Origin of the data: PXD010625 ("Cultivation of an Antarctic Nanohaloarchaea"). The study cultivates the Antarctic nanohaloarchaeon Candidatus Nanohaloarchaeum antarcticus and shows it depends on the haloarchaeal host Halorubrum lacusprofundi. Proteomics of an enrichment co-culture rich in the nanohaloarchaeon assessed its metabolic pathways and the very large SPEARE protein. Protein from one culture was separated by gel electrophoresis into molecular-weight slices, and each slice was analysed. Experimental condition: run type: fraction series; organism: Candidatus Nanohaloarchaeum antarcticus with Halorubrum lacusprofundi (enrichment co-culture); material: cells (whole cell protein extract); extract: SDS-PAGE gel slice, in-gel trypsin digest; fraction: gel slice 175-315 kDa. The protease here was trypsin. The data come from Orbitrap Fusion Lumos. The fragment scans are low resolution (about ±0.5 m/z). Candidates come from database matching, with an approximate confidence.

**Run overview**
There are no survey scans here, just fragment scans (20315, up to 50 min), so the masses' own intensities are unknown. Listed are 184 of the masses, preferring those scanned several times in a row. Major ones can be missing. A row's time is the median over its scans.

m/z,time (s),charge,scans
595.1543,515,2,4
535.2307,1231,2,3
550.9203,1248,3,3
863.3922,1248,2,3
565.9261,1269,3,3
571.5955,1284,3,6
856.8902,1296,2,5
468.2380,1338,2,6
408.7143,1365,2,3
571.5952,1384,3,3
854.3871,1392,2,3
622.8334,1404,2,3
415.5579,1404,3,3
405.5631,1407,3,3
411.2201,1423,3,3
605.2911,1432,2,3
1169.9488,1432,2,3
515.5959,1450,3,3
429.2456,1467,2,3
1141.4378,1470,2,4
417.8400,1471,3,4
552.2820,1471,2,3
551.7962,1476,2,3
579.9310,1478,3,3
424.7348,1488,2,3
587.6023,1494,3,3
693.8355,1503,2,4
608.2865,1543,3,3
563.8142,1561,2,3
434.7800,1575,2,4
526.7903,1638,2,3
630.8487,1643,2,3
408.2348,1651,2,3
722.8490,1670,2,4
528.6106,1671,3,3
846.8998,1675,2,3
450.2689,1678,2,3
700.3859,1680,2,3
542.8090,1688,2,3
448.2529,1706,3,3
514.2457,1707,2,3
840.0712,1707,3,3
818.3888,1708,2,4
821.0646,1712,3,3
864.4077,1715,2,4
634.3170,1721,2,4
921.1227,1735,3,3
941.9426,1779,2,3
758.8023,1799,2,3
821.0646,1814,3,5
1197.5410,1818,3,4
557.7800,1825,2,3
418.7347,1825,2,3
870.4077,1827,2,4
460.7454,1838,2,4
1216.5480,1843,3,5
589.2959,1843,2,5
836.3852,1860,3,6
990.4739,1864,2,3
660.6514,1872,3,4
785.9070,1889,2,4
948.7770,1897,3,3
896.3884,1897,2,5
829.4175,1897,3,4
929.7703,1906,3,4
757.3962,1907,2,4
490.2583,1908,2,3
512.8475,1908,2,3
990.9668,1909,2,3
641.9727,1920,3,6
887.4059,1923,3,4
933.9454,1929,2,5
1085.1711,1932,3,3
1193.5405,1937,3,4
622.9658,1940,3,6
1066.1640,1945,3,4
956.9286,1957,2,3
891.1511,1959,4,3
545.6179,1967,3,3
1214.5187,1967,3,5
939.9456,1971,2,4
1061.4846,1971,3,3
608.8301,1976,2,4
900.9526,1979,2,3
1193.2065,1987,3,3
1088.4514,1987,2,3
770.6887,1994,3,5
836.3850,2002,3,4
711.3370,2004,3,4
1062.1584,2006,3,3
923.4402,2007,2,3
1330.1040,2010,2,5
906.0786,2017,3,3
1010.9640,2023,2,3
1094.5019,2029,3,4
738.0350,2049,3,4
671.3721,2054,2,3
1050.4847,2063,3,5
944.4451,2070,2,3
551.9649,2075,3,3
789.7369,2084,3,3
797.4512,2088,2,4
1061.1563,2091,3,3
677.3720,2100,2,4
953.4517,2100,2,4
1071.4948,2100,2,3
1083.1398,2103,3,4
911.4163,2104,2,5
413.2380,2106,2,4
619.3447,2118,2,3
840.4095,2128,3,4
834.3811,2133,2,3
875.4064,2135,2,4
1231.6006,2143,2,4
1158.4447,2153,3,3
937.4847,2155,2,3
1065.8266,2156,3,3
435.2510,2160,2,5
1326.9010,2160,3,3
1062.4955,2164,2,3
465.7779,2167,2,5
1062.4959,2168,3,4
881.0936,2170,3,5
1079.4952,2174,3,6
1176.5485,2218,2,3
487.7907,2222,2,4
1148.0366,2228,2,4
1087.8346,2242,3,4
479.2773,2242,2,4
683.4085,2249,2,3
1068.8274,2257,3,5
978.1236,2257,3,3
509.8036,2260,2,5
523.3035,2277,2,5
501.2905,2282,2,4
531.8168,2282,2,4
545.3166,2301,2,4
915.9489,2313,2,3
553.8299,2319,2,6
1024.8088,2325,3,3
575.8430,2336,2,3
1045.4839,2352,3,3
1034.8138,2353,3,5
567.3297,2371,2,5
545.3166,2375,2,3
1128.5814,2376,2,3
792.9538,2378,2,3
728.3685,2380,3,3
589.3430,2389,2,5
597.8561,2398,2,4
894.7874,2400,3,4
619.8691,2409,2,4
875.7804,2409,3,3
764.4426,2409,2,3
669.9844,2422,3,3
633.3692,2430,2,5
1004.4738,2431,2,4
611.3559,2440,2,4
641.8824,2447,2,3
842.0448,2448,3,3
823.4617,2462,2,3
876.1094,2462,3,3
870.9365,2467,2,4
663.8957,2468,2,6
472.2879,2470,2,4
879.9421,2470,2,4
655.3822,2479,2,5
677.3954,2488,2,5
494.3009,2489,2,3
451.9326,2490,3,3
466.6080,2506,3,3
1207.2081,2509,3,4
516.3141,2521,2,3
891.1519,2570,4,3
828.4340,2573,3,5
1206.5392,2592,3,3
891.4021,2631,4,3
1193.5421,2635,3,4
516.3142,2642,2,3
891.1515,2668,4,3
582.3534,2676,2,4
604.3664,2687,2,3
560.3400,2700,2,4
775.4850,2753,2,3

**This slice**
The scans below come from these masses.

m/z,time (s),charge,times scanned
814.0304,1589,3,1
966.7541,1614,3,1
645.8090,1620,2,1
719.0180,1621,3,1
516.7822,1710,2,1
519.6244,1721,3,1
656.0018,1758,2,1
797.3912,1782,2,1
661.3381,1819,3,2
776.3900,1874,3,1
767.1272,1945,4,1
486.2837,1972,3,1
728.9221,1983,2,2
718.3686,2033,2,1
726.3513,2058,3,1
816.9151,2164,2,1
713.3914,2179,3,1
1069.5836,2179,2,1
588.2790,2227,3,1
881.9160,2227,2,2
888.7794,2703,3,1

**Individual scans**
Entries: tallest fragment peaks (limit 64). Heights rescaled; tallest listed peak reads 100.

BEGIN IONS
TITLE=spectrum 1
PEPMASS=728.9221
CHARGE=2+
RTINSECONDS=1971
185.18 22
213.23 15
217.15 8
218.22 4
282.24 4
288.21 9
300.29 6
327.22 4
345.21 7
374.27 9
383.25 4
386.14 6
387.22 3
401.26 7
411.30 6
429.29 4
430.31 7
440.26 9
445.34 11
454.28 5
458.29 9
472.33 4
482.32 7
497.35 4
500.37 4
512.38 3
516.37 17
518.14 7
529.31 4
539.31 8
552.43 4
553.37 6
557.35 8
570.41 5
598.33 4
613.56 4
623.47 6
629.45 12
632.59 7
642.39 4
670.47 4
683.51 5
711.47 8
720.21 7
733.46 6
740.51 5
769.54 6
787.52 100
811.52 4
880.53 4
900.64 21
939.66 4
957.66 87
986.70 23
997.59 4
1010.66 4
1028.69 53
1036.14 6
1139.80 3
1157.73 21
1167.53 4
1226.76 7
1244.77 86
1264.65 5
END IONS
Fragment assignments: y2 (218.22); y4 (374.27); y5 (445.34); y6 (516.37); y7 (629.45); y9 (787.52); y10 (900.64); y11 (957.66); y12 (1028.69); y13 (1157.73); y14 (1244.77); b2 (213.23); b4 (429.29); b5 (500.37); b6 (557.35); b7 (670.47); y9-H2O (769.54); y11-H2O (939.66); y12-H2O (1010.66); y13-H2O (1139.80); y14-H2O (1226.76); b3-H2O (282.24); b4-H2O (411.30); b5-H2O (482.32); b6-H2O (539.31); a2 (185.18); a4 (401.26); a5 (472.33); a6 (529.31); a7 (642.39)
Proposed peptide: LVSEAGIGTIAAGVAK
Est. probability: 0.99

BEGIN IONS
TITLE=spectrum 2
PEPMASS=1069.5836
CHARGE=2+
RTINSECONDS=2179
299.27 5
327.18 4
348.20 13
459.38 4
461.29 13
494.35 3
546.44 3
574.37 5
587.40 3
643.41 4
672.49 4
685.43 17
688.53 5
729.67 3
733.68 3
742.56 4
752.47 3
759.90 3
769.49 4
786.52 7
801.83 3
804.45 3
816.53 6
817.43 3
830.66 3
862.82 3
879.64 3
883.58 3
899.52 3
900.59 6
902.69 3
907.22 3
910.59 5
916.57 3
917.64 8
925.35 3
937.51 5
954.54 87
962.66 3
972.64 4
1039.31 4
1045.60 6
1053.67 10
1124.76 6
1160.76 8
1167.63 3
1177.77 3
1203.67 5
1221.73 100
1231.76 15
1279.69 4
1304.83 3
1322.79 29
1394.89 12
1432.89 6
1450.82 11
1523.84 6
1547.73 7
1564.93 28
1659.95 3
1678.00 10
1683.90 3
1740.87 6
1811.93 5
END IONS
Fragment assignments: y4 (459.38); y6 (685.43); y7 (786.52); y9 (954.54); y10 (1053.67); y11 (1124.76); y12 (1221.73); y13 (1322.79); y14 (1450.82); y15 (1564.93); y16 (1678.00); b3 (348.20); b4 (461.29); b5 (574.37); b6 (688.53); b7 (816.53); b8 (917.64); y7-NH3 (769.49); y9-NH3 (937.51); y12-H2O (1203.67); y13-H2O (1304.83); y14-H2O (1432.89); y16-H2O (1659.95); b8-H2O (899.52); b8-NH3 (900.59); b11-NH3 (1167.63); a5 (546.44); b7 isotope (817.43)
Proposed peptide: ALYLLNQTPAVPATPENLGR
Est. probability: 0.99

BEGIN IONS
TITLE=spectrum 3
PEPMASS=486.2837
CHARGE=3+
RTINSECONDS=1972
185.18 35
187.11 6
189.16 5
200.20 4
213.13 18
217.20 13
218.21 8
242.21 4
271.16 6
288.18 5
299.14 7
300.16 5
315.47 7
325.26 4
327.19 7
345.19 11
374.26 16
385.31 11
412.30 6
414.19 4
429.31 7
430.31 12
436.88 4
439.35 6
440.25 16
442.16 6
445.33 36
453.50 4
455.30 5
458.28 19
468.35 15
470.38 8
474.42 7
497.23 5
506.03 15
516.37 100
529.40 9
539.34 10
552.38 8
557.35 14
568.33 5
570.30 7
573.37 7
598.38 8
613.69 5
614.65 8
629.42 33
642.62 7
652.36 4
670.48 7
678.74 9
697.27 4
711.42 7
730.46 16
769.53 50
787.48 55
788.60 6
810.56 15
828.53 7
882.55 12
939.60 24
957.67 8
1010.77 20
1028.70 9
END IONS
The same neutral mass as scan 1, at another charge and at about the same time. Shared peaks include scan 1's b7, y4, y5, y6, y7, y9, y11 and y12.
Fragment assignments: y4 (374.26); y5 (445.33); y6 (516.37); y7 (629.42); y8 (730.46); y9 (787.48); y11 (957.67); y12 (1028.70); b2 (213.13); b4 (429.31); b6 (557.35); b7 (670.48); b9 (828.53); y2-H2O (200.20); y9-H2O++ (385.31); y10-H2O (882.55); y11-H2O (939.60); y11-H2O++ (470.38); b6-H2O (539.34); b7-H2O (652.36); a2 (185.18); a6 (529.40); y9 isotope (788.60)
Proposed peptide: LVSEAGIGTIAAGVAK
Est. probability: 0.99

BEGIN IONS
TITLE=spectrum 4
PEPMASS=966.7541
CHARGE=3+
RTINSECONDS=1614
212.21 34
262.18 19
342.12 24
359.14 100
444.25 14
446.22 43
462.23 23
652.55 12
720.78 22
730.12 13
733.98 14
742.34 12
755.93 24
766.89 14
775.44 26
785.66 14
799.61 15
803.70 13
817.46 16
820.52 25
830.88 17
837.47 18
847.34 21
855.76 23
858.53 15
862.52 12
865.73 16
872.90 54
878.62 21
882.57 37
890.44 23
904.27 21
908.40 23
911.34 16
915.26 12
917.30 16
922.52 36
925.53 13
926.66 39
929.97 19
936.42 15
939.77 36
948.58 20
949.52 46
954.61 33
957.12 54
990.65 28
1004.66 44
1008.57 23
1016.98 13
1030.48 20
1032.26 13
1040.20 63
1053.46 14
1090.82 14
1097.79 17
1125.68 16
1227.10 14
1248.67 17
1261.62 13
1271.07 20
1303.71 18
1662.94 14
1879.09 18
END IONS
Fragment assignments: y2 (262.18); y3 (359.14); y4 (446.22); y7 (820.52); b9 (817.46); b10 (954.61); b13 (1303.71); b13++ (652.55); b15++ (775.44); b16 (1662.94); b17++ (882.57); b18 (1879.09); b18++ (939.77); b19++ (1004.66); b20++ (1040.20); b23++ (1227.10); y3-NH3 (342.12); y20-H2O++ (1125.68); b8-H2O (742.34); b10-H2O (936.42); b24-H2O++ (1261.62)
Proposed peptide: VSSAGQTEGHPHDVM[Oxidation]ITDEAPNYSPNE
Est. probability: 0.99

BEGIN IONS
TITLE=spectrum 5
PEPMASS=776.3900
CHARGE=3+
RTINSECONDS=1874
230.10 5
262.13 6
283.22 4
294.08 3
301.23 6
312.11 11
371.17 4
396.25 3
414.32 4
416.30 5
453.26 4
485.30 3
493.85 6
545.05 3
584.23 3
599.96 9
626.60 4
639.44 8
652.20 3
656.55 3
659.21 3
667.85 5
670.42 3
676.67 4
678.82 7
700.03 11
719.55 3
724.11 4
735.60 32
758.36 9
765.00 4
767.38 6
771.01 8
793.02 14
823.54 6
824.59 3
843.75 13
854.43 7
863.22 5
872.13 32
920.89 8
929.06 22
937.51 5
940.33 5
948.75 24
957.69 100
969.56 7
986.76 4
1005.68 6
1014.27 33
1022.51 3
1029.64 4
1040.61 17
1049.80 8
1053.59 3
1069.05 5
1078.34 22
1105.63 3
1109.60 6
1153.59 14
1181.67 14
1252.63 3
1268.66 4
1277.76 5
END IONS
Fragment assignments: y4 (416.30); y9++ (493.85); y11++ (599.96); y12++ (656.55); y13++ (700.03); y14++ (735.60); y15++ (793.02); y16++ (843.75); y17++ (872.13); y18++ (929.06); y19++ (957.69); y20++ (1014.27); y21++ (1049.80); y22++ (1078.34); b3 (230.10); b4 (301.23); b5 (414.32); y9-NH3 (969.56); y11-NH3 (1181.67); y19-H2O++ (948.75); y21-H2O++ (1040.61); b4-H2O (283.22); b5-H2O (396.25); b6-H2O (453.26)
Proposed peptide: TAGALGNGTDASLPDEAVRDGLAR
Est. probability: 0.99

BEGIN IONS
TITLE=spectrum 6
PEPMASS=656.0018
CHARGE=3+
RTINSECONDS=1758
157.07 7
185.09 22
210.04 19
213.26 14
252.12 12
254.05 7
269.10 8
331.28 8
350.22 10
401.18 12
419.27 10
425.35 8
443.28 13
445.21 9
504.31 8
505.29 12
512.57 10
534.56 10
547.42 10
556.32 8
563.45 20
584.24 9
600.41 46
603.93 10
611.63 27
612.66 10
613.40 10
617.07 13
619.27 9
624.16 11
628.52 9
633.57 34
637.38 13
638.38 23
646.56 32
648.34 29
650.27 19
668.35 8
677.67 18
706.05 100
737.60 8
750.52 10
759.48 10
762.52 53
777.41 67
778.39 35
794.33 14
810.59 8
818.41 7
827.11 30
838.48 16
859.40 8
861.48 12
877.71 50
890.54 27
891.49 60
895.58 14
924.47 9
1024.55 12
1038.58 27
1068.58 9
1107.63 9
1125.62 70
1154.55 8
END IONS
Fragment assignments: y6 (600.41); y7 (794.33); y8 (895.58); y9 (1024.55); y10 (1125.62); y10++ (563.45); y12++ (677.67); y13++ (706.05); y14++ (762.52); y15++ (827.11); y16++ (877.71); b2 (213.26); b4 (443.28); b5 (556.32); b6 (613.40); y7-NH3 (777.41); y10-H2O (1107.63); y11-H2O++ (603.93); y12-H2O++ (668.35); b4-H2O (425.35); precursor-H2O+++ (650.27); y7-NH3 isotope (778.39)
Proposed peptide: VLTELGEVTETH[Carbamidomethyl]PGEAAR
Est. probability: 0.65
Other candidates: VLTELGEVTE[Carbamidomethyl]THPGEAAR (prob. 0.10)

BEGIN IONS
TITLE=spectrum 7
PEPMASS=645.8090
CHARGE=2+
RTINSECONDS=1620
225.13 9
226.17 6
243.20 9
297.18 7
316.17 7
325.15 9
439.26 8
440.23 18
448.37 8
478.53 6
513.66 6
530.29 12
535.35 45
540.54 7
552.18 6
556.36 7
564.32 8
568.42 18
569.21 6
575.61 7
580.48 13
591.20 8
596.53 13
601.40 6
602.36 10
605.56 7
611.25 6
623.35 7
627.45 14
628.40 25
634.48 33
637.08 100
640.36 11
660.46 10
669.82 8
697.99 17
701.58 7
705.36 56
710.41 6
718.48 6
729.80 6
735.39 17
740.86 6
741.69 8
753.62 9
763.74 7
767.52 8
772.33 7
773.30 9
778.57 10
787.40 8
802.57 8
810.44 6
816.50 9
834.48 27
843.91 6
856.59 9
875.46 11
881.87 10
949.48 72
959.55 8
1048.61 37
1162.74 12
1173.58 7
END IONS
Fragment assignments: y3 (448.37); y4 (535.35); y5 (634.48); y6 (705.36); y7 (834.48); y8 (949.48); y9 (1048.61); y10 (1162.74); b2 (243.20); y7-H2O (816.50); b2-H2O (225.13); b3-NH3 (325.15); b4-H2O (439.26); b4-NH3 (440.23); b6-NH3 (640.36); precursor-H2O++ (637.08)
Proposed peptide: QNVDEAVSLC[Carbamidomethyl]R
Est. probability: 0.99

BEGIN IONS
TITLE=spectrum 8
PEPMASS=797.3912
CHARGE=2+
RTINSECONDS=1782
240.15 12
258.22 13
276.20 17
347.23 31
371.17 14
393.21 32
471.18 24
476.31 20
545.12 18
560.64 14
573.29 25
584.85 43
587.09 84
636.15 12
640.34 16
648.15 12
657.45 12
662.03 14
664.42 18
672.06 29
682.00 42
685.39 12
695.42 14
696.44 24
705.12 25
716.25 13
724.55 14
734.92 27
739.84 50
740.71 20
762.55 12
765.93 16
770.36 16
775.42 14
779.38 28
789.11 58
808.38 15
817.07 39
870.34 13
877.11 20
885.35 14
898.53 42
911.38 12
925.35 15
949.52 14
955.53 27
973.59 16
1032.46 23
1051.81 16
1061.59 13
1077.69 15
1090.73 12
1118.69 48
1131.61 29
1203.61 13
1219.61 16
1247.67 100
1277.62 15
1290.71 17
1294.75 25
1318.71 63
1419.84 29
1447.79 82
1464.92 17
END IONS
Fragment assignments: y2 (276.20); y3 (347.23); y4 (476.31); y6 (696.44); y11 (1294.75); y11++ (648.15); y13++ (739.84); b4 (371.17); b8 (898.53); b9 (955.53); b10 (1118.69); b11 (1247.67); b12 (1318.71); b13 (1447.79); b13++ (724.55); y2-H2O (258.22); y7-NH3 (808.38); a12 (1290.71)
Proposed peptide: DAIAERIEGYEAEK
Est. probability: 0.99

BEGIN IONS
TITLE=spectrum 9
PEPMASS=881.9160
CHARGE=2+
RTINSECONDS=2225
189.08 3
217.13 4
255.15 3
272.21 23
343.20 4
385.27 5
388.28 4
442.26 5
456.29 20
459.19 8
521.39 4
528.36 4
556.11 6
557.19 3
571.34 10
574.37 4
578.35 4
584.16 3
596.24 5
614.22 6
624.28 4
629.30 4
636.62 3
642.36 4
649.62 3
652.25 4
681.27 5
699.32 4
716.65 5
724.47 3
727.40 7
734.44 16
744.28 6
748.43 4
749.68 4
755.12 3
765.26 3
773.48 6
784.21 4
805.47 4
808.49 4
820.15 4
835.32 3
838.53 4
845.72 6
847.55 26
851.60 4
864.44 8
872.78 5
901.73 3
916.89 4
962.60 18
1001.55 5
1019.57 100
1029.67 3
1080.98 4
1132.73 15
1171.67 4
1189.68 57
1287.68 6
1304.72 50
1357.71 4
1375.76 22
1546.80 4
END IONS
Fragment assignments: y2 (272.21); y3 (385.27); y4 (456.29); y5 (571.34); y6 (734.44); y7 (847.55); y8 (962.60); y9 (1019.57); y10 (1132.73); y11 (1189.68); y12 (1304.72); y13 (1375.76); y15 (1546.80); b2 (217.13); b4 (388.28); b5 (459.19); b6 (574.37); b8 (744.28); y2-NH3 (255.15); y11-H2O (1171.67); y12-NH3 (1287.68); y13-H2O (1357.71); b5-NH3 (442.26); b7-NH3 (614.22); b8-NH3 (727.40); a2 (189.08)
Proposed peptide: DTGNADGLGDLYDAIPR
Est. probability: 0.99

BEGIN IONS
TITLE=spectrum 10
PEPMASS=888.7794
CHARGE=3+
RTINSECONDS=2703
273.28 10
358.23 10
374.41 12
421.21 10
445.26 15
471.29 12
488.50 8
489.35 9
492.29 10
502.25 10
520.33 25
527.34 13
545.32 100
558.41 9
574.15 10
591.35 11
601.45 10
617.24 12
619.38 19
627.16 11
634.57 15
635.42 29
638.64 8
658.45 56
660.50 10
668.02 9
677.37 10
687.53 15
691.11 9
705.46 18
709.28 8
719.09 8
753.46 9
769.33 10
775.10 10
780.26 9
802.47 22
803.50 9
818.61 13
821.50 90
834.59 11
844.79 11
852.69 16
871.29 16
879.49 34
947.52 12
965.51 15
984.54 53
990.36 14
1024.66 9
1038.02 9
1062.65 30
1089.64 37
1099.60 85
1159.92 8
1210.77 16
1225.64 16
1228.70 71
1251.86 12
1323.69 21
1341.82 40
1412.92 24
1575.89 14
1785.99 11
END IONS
Fragment assignments: y5 (545.32); y5++ (273.28); y6 (658.45); y7 (821.50); y8 (984.54); y9 (1099.60); y10 (1228.70); y11 (1341.82); y13 (1575.89); y15 (1785.99); b5 (520.33); b6 (619.38); b8 (879.49); b10 (1089.64); b11++ (627.16); b12 (1323.69); b13++ (719.09); b20++ (1159.92); y5-H2O (527.34); b5-H2O (502.25); b6-H2O (601.45); a5 (492.29); a6 (591.35)
Proposed peptide: VTGFDVPYPLYALEDYYLPTATR
Est. probability: 0.99

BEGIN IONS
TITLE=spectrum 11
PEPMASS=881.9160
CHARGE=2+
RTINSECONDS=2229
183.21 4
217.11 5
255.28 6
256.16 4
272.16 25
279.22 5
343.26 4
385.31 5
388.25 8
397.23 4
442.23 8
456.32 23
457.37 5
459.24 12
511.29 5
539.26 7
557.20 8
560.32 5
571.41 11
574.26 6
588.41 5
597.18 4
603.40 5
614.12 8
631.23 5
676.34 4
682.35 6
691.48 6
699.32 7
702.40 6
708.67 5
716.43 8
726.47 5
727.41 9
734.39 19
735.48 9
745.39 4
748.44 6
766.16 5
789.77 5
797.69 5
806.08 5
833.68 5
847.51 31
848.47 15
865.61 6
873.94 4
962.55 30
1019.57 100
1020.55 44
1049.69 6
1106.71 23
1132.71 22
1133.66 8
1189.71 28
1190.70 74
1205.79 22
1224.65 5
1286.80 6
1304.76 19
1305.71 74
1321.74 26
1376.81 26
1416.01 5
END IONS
The same precursor as scan 9 and at about the same time. Recurring here: scan 9's y5, y6, y7, y8, y9, y10, y11 and y12.
Fragment assignments: y2 (272.16); y3 (385.31); y4 (456.32); y5 (571.41); y6 (734.39); y7 (847.51); y8 (962.55); y9 (1019.57); y10 (1132.71); y11 (1189.71); y12 (1304.76); y14++ (745.39); b2 (217.11); b4 (388.25); b5 (459.24); b6 (574.26); b7 (631.23); y2-NH3 (255.28); y12-H2O (1286.80); b5-NH3 (442.23); b6-NH3 (557.20); b7-NH3 (614.12); b8-H2O (726.47); b8-NH3 (727.41); a7 (603.40); y4 isotope (457.37); y6 isotope (735.48); y7 isotope (848.47); y9 isotope (1020.55); y10 isotope (1133.66)
Proposed peptide: DTGNADGLGDLYDAIPR
Est. probability: 0.99

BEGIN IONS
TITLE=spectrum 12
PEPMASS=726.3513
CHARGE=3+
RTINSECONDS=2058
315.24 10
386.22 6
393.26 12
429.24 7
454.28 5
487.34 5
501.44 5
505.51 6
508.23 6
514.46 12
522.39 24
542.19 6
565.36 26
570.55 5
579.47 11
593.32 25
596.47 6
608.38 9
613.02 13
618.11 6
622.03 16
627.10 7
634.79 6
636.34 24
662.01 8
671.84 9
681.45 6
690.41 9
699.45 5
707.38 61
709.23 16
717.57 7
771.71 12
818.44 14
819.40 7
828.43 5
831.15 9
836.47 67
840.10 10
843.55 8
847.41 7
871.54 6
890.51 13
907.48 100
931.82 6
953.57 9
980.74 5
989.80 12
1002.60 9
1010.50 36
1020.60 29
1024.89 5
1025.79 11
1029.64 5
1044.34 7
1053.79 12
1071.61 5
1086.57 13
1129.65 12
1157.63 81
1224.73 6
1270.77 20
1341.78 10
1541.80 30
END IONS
Fragment assignments: none made
Proposed peptide: not identified

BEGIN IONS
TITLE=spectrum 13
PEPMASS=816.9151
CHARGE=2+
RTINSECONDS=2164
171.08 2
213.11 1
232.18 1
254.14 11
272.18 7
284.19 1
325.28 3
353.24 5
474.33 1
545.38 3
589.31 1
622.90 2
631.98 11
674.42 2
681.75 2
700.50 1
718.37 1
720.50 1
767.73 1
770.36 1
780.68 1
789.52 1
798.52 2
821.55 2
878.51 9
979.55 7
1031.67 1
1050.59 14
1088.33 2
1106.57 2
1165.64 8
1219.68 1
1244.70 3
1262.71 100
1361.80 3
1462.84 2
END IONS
Fragment assignments: y2 (232.18); y4 (474.33); y5 (545.38); y6 (674.42); y7 (821.55); y8 (878.51); y9 (979.55); y10 (1050.59); y11 (1165.64); y12 (1262.71); y12++ (631.98); y13 (1361.80); y13++ (681.75); b3 (272.18); y12-H2O++ (622.90); b3-H2O (254.14); b4-H2O (353.24)
Proposed peptide: GLTVPDATGFEALEGR
Est. probability: 0.99

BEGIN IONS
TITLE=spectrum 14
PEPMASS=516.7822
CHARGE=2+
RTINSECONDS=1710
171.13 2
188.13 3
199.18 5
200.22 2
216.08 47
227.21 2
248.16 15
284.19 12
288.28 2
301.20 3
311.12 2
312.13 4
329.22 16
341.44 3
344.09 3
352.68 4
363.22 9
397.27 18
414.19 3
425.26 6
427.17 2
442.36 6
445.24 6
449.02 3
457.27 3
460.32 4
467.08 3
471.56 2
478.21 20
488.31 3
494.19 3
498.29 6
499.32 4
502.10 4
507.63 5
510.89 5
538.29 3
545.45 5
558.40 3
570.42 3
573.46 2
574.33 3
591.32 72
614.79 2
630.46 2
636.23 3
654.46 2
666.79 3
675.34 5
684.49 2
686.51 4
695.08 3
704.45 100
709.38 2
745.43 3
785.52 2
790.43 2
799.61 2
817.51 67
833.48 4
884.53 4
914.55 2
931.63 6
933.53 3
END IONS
Fragment assignments: y2 (248.16); y3 (363.22); y4 (478.21); y5 (591.32); y6 (704.45); y7 (817.51); y8 (931.63); b2 (216.08); b3 (329.22); b4 (442.36); b7 (785.52); y4-H2O (460.32); y5-NH3 (574.33); y8-NH3 (914.55); b2-NH3 (199.18); b3-H2O (311.12); b3-NH3 (312.13); b4-NH3 (425.26); b5-NH3 (538.29); a2 (188.13); a3 (301.20)
Proposed peptide: TNILIDDTK
Est. probability: 0.99

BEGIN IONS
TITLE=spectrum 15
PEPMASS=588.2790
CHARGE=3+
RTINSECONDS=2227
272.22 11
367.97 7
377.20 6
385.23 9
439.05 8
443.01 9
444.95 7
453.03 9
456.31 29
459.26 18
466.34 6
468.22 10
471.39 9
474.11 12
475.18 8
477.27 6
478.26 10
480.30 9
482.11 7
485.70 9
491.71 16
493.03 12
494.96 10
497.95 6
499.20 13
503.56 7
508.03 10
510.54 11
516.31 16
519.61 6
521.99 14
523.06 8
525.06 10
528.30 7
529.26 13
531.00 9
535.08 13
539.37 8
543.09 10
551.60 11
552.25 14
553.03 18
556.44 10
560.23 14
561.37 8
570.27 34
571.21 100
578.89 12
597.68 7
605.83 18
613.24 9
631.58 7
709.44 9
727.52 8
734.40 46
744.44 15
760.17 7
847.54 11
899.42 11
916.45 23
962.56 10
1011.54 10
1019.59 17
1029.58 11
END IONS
The same neutral mass as scan 9, at another charge and at about the same time. Recurring here: scan 9's y2, y3, y4, y5, y6, y7, y8 and y9.
Fragment assignments: y2 (272.22); y3 (385.23); y4 (456.31); y5 (571.21); y6 (734.40); y6++ (367.97); y7 (847.54); y8 (962.56); y8++ (482.11); y9 (1019.59); y9++ (510.54); b5 (459.26); b8 (744.44); b10 (916.45); b11 (1029.58); b7-H2O (613.24); b11-H2O (1011.54)
Proposed peptide: DTGNADGLGDLYDAIPR
Est. probability: 0.99

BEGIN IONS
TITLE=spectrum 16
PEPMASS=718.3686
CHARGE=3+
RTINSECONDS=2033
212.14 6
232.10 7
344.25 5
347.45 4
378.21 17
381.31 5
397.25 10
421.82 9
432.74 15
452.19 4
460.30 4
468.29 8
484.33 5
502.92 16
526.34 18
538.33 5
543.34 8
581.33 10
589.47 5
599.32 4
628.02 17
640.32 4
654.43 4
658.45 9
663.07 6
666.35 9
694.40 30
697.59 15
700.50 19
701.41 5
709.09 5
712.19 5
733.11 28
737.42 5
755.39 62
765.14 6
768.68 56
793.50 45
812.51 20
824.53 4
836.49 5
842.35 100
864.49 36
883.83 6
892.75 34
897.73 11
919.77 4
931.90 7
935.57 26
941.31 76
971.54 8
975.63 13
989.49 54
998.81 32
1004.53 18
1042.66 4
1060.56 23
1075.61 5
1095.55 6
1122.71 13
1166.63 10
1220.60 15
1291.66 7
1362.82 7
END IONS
Fragment assignments: y12++ (697.59); y13++ (733.11); y14++ (768.68); y15++ (842.35); y16++ (892.75); y17++ (941.31); y17+++ (628.02); y18++ (998.81); y18+++ (666.35); b11 (1060.56); b19++ (989.49); y9-NH3 (1075.61); b5-H2O (452.19); b6-H2O (599.32); precursor-H2O+++ (712.19)
Proposed peptide: GVDPTFAASTLESTTTEIRR via the M+1 peak
Est. probability: 0.90

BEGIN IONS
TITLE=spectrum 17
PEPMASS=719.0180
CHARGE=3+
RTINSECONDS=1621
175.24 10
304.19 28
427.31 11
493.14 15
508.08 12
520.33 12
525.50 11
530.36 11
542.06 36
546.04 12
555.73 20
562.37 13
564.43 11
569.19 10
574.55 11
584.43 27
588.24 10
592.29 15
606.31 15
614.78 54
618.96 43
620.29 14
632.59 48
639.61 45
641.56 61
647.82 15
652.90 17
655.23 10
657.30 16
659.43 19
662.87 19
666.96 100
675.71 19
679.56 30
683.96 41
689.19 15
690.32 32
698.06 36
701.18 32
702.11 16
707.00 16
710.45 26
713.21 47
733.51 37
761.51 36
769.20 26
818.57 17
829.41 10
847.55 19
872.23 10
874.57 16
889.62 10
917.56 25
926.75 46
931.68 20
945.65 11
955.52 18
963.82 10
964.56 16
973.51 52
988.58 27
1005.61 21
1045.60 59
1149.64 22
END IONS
Fragment assignments: y1 (175.24); y2 (304.19); y4 (520.33); y6 (690.32); y7 (761.51); y8 (874.57); y9 (931.68); y10 (988.58); y11 (1045.60); y13++ (620.29); b7 (829.41); b9 (973.51); b10++ (555.73); b11++ (584.43); b13++ (641.56); b14++ (698.06); b15++ (733.51); b17++ (818.57); b19++ (926.75); b19-H2O++ (917.56); b16++ or y16-H2O++ (769.20); precursor-H2O+++ (713.21)
Proposed peptide: EVSERDLSGHGGGLAAVTDER
Est. probability: 0.99

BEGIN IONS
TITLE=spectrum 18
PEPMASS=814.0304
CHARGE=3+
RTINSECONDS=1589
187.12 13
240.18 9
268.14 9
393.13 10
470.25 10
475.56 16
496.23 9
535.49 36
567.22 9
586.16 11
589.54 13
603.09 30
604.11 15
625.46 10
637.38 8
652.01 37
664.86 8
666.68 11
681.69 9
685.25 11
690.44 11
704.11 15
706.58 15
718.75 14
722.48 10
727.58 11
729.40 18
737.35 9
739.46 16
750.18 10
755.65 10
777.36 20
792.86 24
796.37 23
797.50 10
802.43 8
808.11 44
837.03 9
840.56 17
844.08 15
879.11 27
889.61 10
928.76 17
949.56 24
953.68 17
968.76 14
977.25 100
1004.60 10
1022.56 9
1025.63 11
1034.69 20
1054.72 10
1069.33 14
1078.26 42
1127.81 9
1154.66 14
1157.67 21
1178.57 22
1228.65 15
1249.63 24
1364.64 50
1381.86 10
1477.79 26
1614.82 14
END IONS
Fragment assignments: y4 (496.23); y6 (690.44); y7 (777.36); y9 (949.56); y9++ (475.56); y12 (1178.57); y13 (1249.63); y13++ (625.46); y14 (1364.64); y15 (1477.79); y15++ (739.46); y16 (1614.82); y18++ (879.11); y19++ (928.76); y20++ (977.25); y20+++ (652.01); y21++ (1034.69); y22++ (1078.26); y23++ (1127.81); b2 (187.12); y21-H2O++ (1025.63); b3-H2O (268.14); b5-H2O (470.25); b8-H2O or b16-H2O++ (737.35)
Proposed peptide: EGVSDPVAAHIDAGGDGDSGHAYSR
Est. probability: 0.99

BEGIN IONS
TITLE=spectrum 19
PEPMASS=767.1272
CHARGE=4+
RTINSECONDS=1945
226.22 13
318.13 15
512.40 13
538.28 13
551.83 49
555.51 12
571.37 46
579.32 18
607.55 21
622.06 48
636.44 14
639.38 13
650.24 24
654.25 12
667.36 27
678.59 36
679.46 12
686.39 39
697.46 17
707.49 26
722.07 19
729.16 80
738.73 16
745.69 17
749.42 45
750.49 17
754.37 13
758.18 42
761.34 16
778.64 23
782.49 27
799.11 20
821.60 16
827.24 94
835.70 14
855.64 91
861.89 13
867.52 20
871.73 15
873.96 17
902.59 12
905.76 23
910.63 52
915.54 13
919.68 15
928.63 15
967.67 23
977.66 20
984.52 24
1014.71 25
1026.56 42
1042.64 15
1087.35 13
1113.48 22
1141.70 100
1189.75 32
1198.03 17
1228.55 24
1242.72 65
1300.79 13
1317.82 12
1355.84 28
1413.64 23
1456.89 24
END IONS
Fragment assignments: y8 (915.54); y10 (1141.70); y11 (1242.72); y11++ (622.06); y12 (1355.84); y12++ (678.59); y13 (1456.89); y13++ (729.16); y14++ (778.64); y15++ (827.24); y15+++ (551.83); y16++ (855.64); y17++ (919.68); y23++ (1198.03); y23+++ (799.11); y25+++ (873.96); b3 (318.13); b10 (984.52); b11 (1113.48); b12 (1228.55); b14 (1413.64); b14++ (707.49); b6-H2O (654.25)
Proposed peptide: SDDEPKPGSAEDQGPVTITPELADRLAEK
Est. probability: 0.99

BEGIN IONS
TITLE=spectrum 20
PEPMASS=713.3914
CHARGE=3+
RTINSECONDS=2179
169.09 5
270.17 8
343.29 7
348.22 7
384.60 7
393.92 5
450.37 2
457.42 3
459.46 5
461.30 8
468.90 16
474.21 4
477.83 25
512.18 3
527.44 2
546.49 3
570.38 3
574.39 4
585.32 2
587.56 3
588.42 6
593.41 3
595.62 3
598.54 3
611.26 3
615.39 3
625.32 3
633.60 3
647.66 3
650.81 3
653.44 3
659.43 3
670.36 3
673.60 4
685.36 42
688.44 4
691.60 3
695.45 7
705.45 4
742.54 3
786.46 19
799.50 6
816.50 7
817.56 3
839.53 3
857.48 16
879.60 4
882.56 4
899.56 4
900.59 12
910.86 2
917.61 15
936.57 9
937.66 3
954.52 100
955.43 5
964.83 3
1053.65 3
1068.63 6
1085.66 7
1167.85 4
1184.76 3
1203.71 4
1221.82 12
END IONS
Same neutral mass as scan 2, in a different charge state and at about the same time. The peaks in common include scan 2's b6, b7, b8, y6, y7, y9, y10 and y12.
Fragment assignments: y5 (588.42); y6 (685.36); y7 (786.46); y8 (857.48); y9 (954.52); y9++ (477.83); y10 (1053.65); y10++ (527.44); y12 (1221.82); b3 (348.22); b4 (461.30); b5 (574.39); b6 (688.44); b7 (816.50); b8 (917.61); b10 (1085.66); b11 (1184.76); y5-H2O (570.38); y9-H2O (936.57); y9-H2O++ (468.90); y12-H2O (1203.71); b7-NH3 (799.50); b8-H2O (899.56); b8-NH3 (900.59); b10-NH3 (1068.63); b7 isotope (817.56); y9-H2O isotope (937.66); y9 isotope (955.43)
Proposed peptide: ALYLLNQTPAVPATPENLGR
Est. probability: 0.99

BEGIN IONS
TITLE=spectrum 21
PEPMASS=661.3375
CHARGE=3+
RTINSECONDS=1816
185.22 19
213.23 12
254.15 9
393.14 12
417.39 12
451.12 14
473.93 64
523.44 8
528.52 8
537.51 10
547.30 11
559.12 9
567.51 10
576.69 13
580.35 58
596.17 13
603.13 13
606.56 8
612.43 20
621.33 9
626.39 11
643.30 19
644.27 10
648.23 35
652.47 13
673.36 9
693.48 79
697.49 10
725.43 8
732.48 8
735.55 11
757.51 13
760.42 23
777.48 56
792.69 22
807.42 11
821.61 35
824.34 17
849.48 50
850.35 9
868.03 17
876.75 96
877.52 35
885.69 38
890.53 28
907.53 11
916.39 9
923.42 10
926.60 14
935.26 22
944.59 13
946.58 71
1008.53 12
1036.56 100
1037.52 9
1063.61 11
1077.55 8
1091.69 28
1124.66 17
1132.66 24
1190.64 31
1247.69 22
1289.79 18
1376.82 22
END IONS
Fragment assignments: y3 (417.39); y4 (580.35); y5 (693.48); y7 (849.48); y8 (946.58); y8++ (473.93); y10 (1132.66); y14++ (792.69); y14+++ (528.52); y16++ (885.69); y17++ (935.26); b2 (213.23); b9 (907.53); b10 (1036.56); b11++ (567.51); b12 (1190.64); b12++ (596.17); b13 (1289.79); a2 (185.22); y7 isotope (850.35); b10 isotope (1037.52)
Proposed peptide: IVEGAHENGEPGVIYLER
Est. probability: 0.99

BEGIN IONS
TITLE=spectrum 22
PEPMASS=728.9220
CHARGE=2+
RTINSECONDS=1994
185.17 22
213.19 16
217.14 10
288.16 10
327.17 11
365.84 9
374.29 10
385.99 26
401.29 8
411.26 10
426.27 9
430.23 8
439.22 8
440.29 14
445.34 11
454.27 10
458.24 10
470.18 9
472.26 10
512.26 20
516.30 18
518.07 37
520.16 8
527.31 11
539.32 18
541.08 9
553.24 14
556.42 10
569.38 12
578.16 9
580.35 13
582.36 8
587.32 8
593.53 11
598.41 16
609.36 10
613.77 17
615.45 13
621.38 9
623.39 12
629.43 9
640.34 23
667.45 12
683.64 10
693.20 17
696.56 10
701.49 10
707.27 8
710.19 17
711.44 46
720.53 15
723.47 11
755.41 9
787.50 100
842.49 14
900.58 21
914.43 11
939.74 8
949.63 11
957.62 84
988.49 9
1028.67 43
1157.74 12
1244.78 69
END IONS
Same neutral mass as scan 3, at another charge and at about the same time. Recurring here: that scan's b2, y4, y5, y6, y7, y9, y11 and y12.
Fragment assignments: y4 (374.29); y5 (445.34); y6 (516.30); y7 (629.43); y8++ (365.84); y9 (787.50); y10 (900.58); y11 (957.62); y12 (1028.67); y13 (1157.74); y14 (1244.78); b2 (213.19); y11-H2O (939.74); b4-H2O (411.26); b6-H2O (539.32); a2 (185.17); a4 (401.29); a5 (472.26)
Proposed peptide: LVSEAGIGTIAAGVAK
Est. probability: 0.99

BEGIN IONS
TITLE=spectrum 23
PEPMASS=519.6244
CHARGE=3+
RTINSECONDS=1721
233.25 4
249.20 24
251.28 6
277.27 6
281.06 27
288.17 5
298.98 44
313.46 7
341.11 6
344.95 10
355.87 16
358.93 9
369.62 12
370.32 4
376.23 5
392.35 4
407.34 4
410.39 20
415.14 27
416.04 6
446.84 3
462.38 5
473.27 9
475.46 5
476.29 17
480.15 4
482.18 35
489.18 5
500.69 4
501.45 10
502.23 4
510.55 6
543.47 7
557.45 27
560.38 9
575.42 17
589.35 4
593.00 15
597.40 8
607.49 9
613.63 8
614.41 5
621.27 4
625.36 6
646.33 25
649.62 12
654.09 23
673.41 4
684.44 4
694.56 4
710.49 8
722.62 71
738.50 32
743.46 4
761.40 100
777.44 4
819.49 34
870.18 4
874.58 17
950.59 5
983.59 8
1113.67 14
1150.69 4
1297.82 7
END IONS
Fragment assignments: y5 (607.49); y7 (819.49); y7++ (410.39); y10 (1150.69); y11++ (654.09); y12++ (722.62); y12+++ (482.18); b2 (251.28); b3 (407.34); b5 (575.42); b5++ (288.17); b6 (738.50); b6++ (369.62); b8 (950.59); b9 (1113.67); b11 (1297.82); b11++ (649.62); b2-H2O (233.25); b5-H2O or b9++ (557.45)
Proposed peptide: IHRPAYPDYIAIK
Est. probability: 0.99

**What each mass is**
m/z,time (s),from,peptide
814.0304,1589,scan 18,EGVSDPVAAHIDAGGDGDSGHAYSR
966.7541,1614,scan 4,VSSAGQTEGHPHDVM[Oxidation]ITDEAPNYSPNE
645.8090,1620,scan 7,QNVDEAVSLC[Carbamidomethyl]R
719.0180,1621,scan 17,EVSERDLSGHGGGLAAVTDER
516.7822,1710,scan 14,TNILIDDTK
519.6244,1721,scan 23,IHRPAYPDYIAIK
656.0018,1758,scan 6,VLTELGEVTETH[Carbamidomethyl]PGEAAR (uncertain)
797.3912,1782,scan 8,DAIAERIEGYEAEK
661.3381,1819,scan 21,IVEGAHENGEPGVIYLER
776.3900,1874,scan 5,TAGALGNGTDASLPDEAVRDGLAR
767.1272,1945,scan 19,SDDEPKPGSAEDQGPVTITPELADRLAEK
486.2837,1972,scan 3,LVSEAGIGTIAAGVAK
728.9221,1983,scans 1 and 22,LVSEAGIGTIAAGVAK
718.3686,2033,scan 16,GVDPTFAASTLESTTTEIRR via the M+1 peak
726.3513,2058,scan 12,not assigned
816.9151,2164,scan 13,GLTVPDATGFEALEGR
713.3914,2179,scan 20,ALYLLNQTPAVPATPENLGR
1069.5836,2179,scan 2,ALYLLNQTPAVPATPENLGR
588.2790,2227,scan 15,DTGNADGLGDLYDAIPR
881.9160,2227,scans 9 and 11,DTGNADGLGDLYDAIPR
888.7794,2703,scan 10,VTGFDVPYPLYALEDYYLPTATR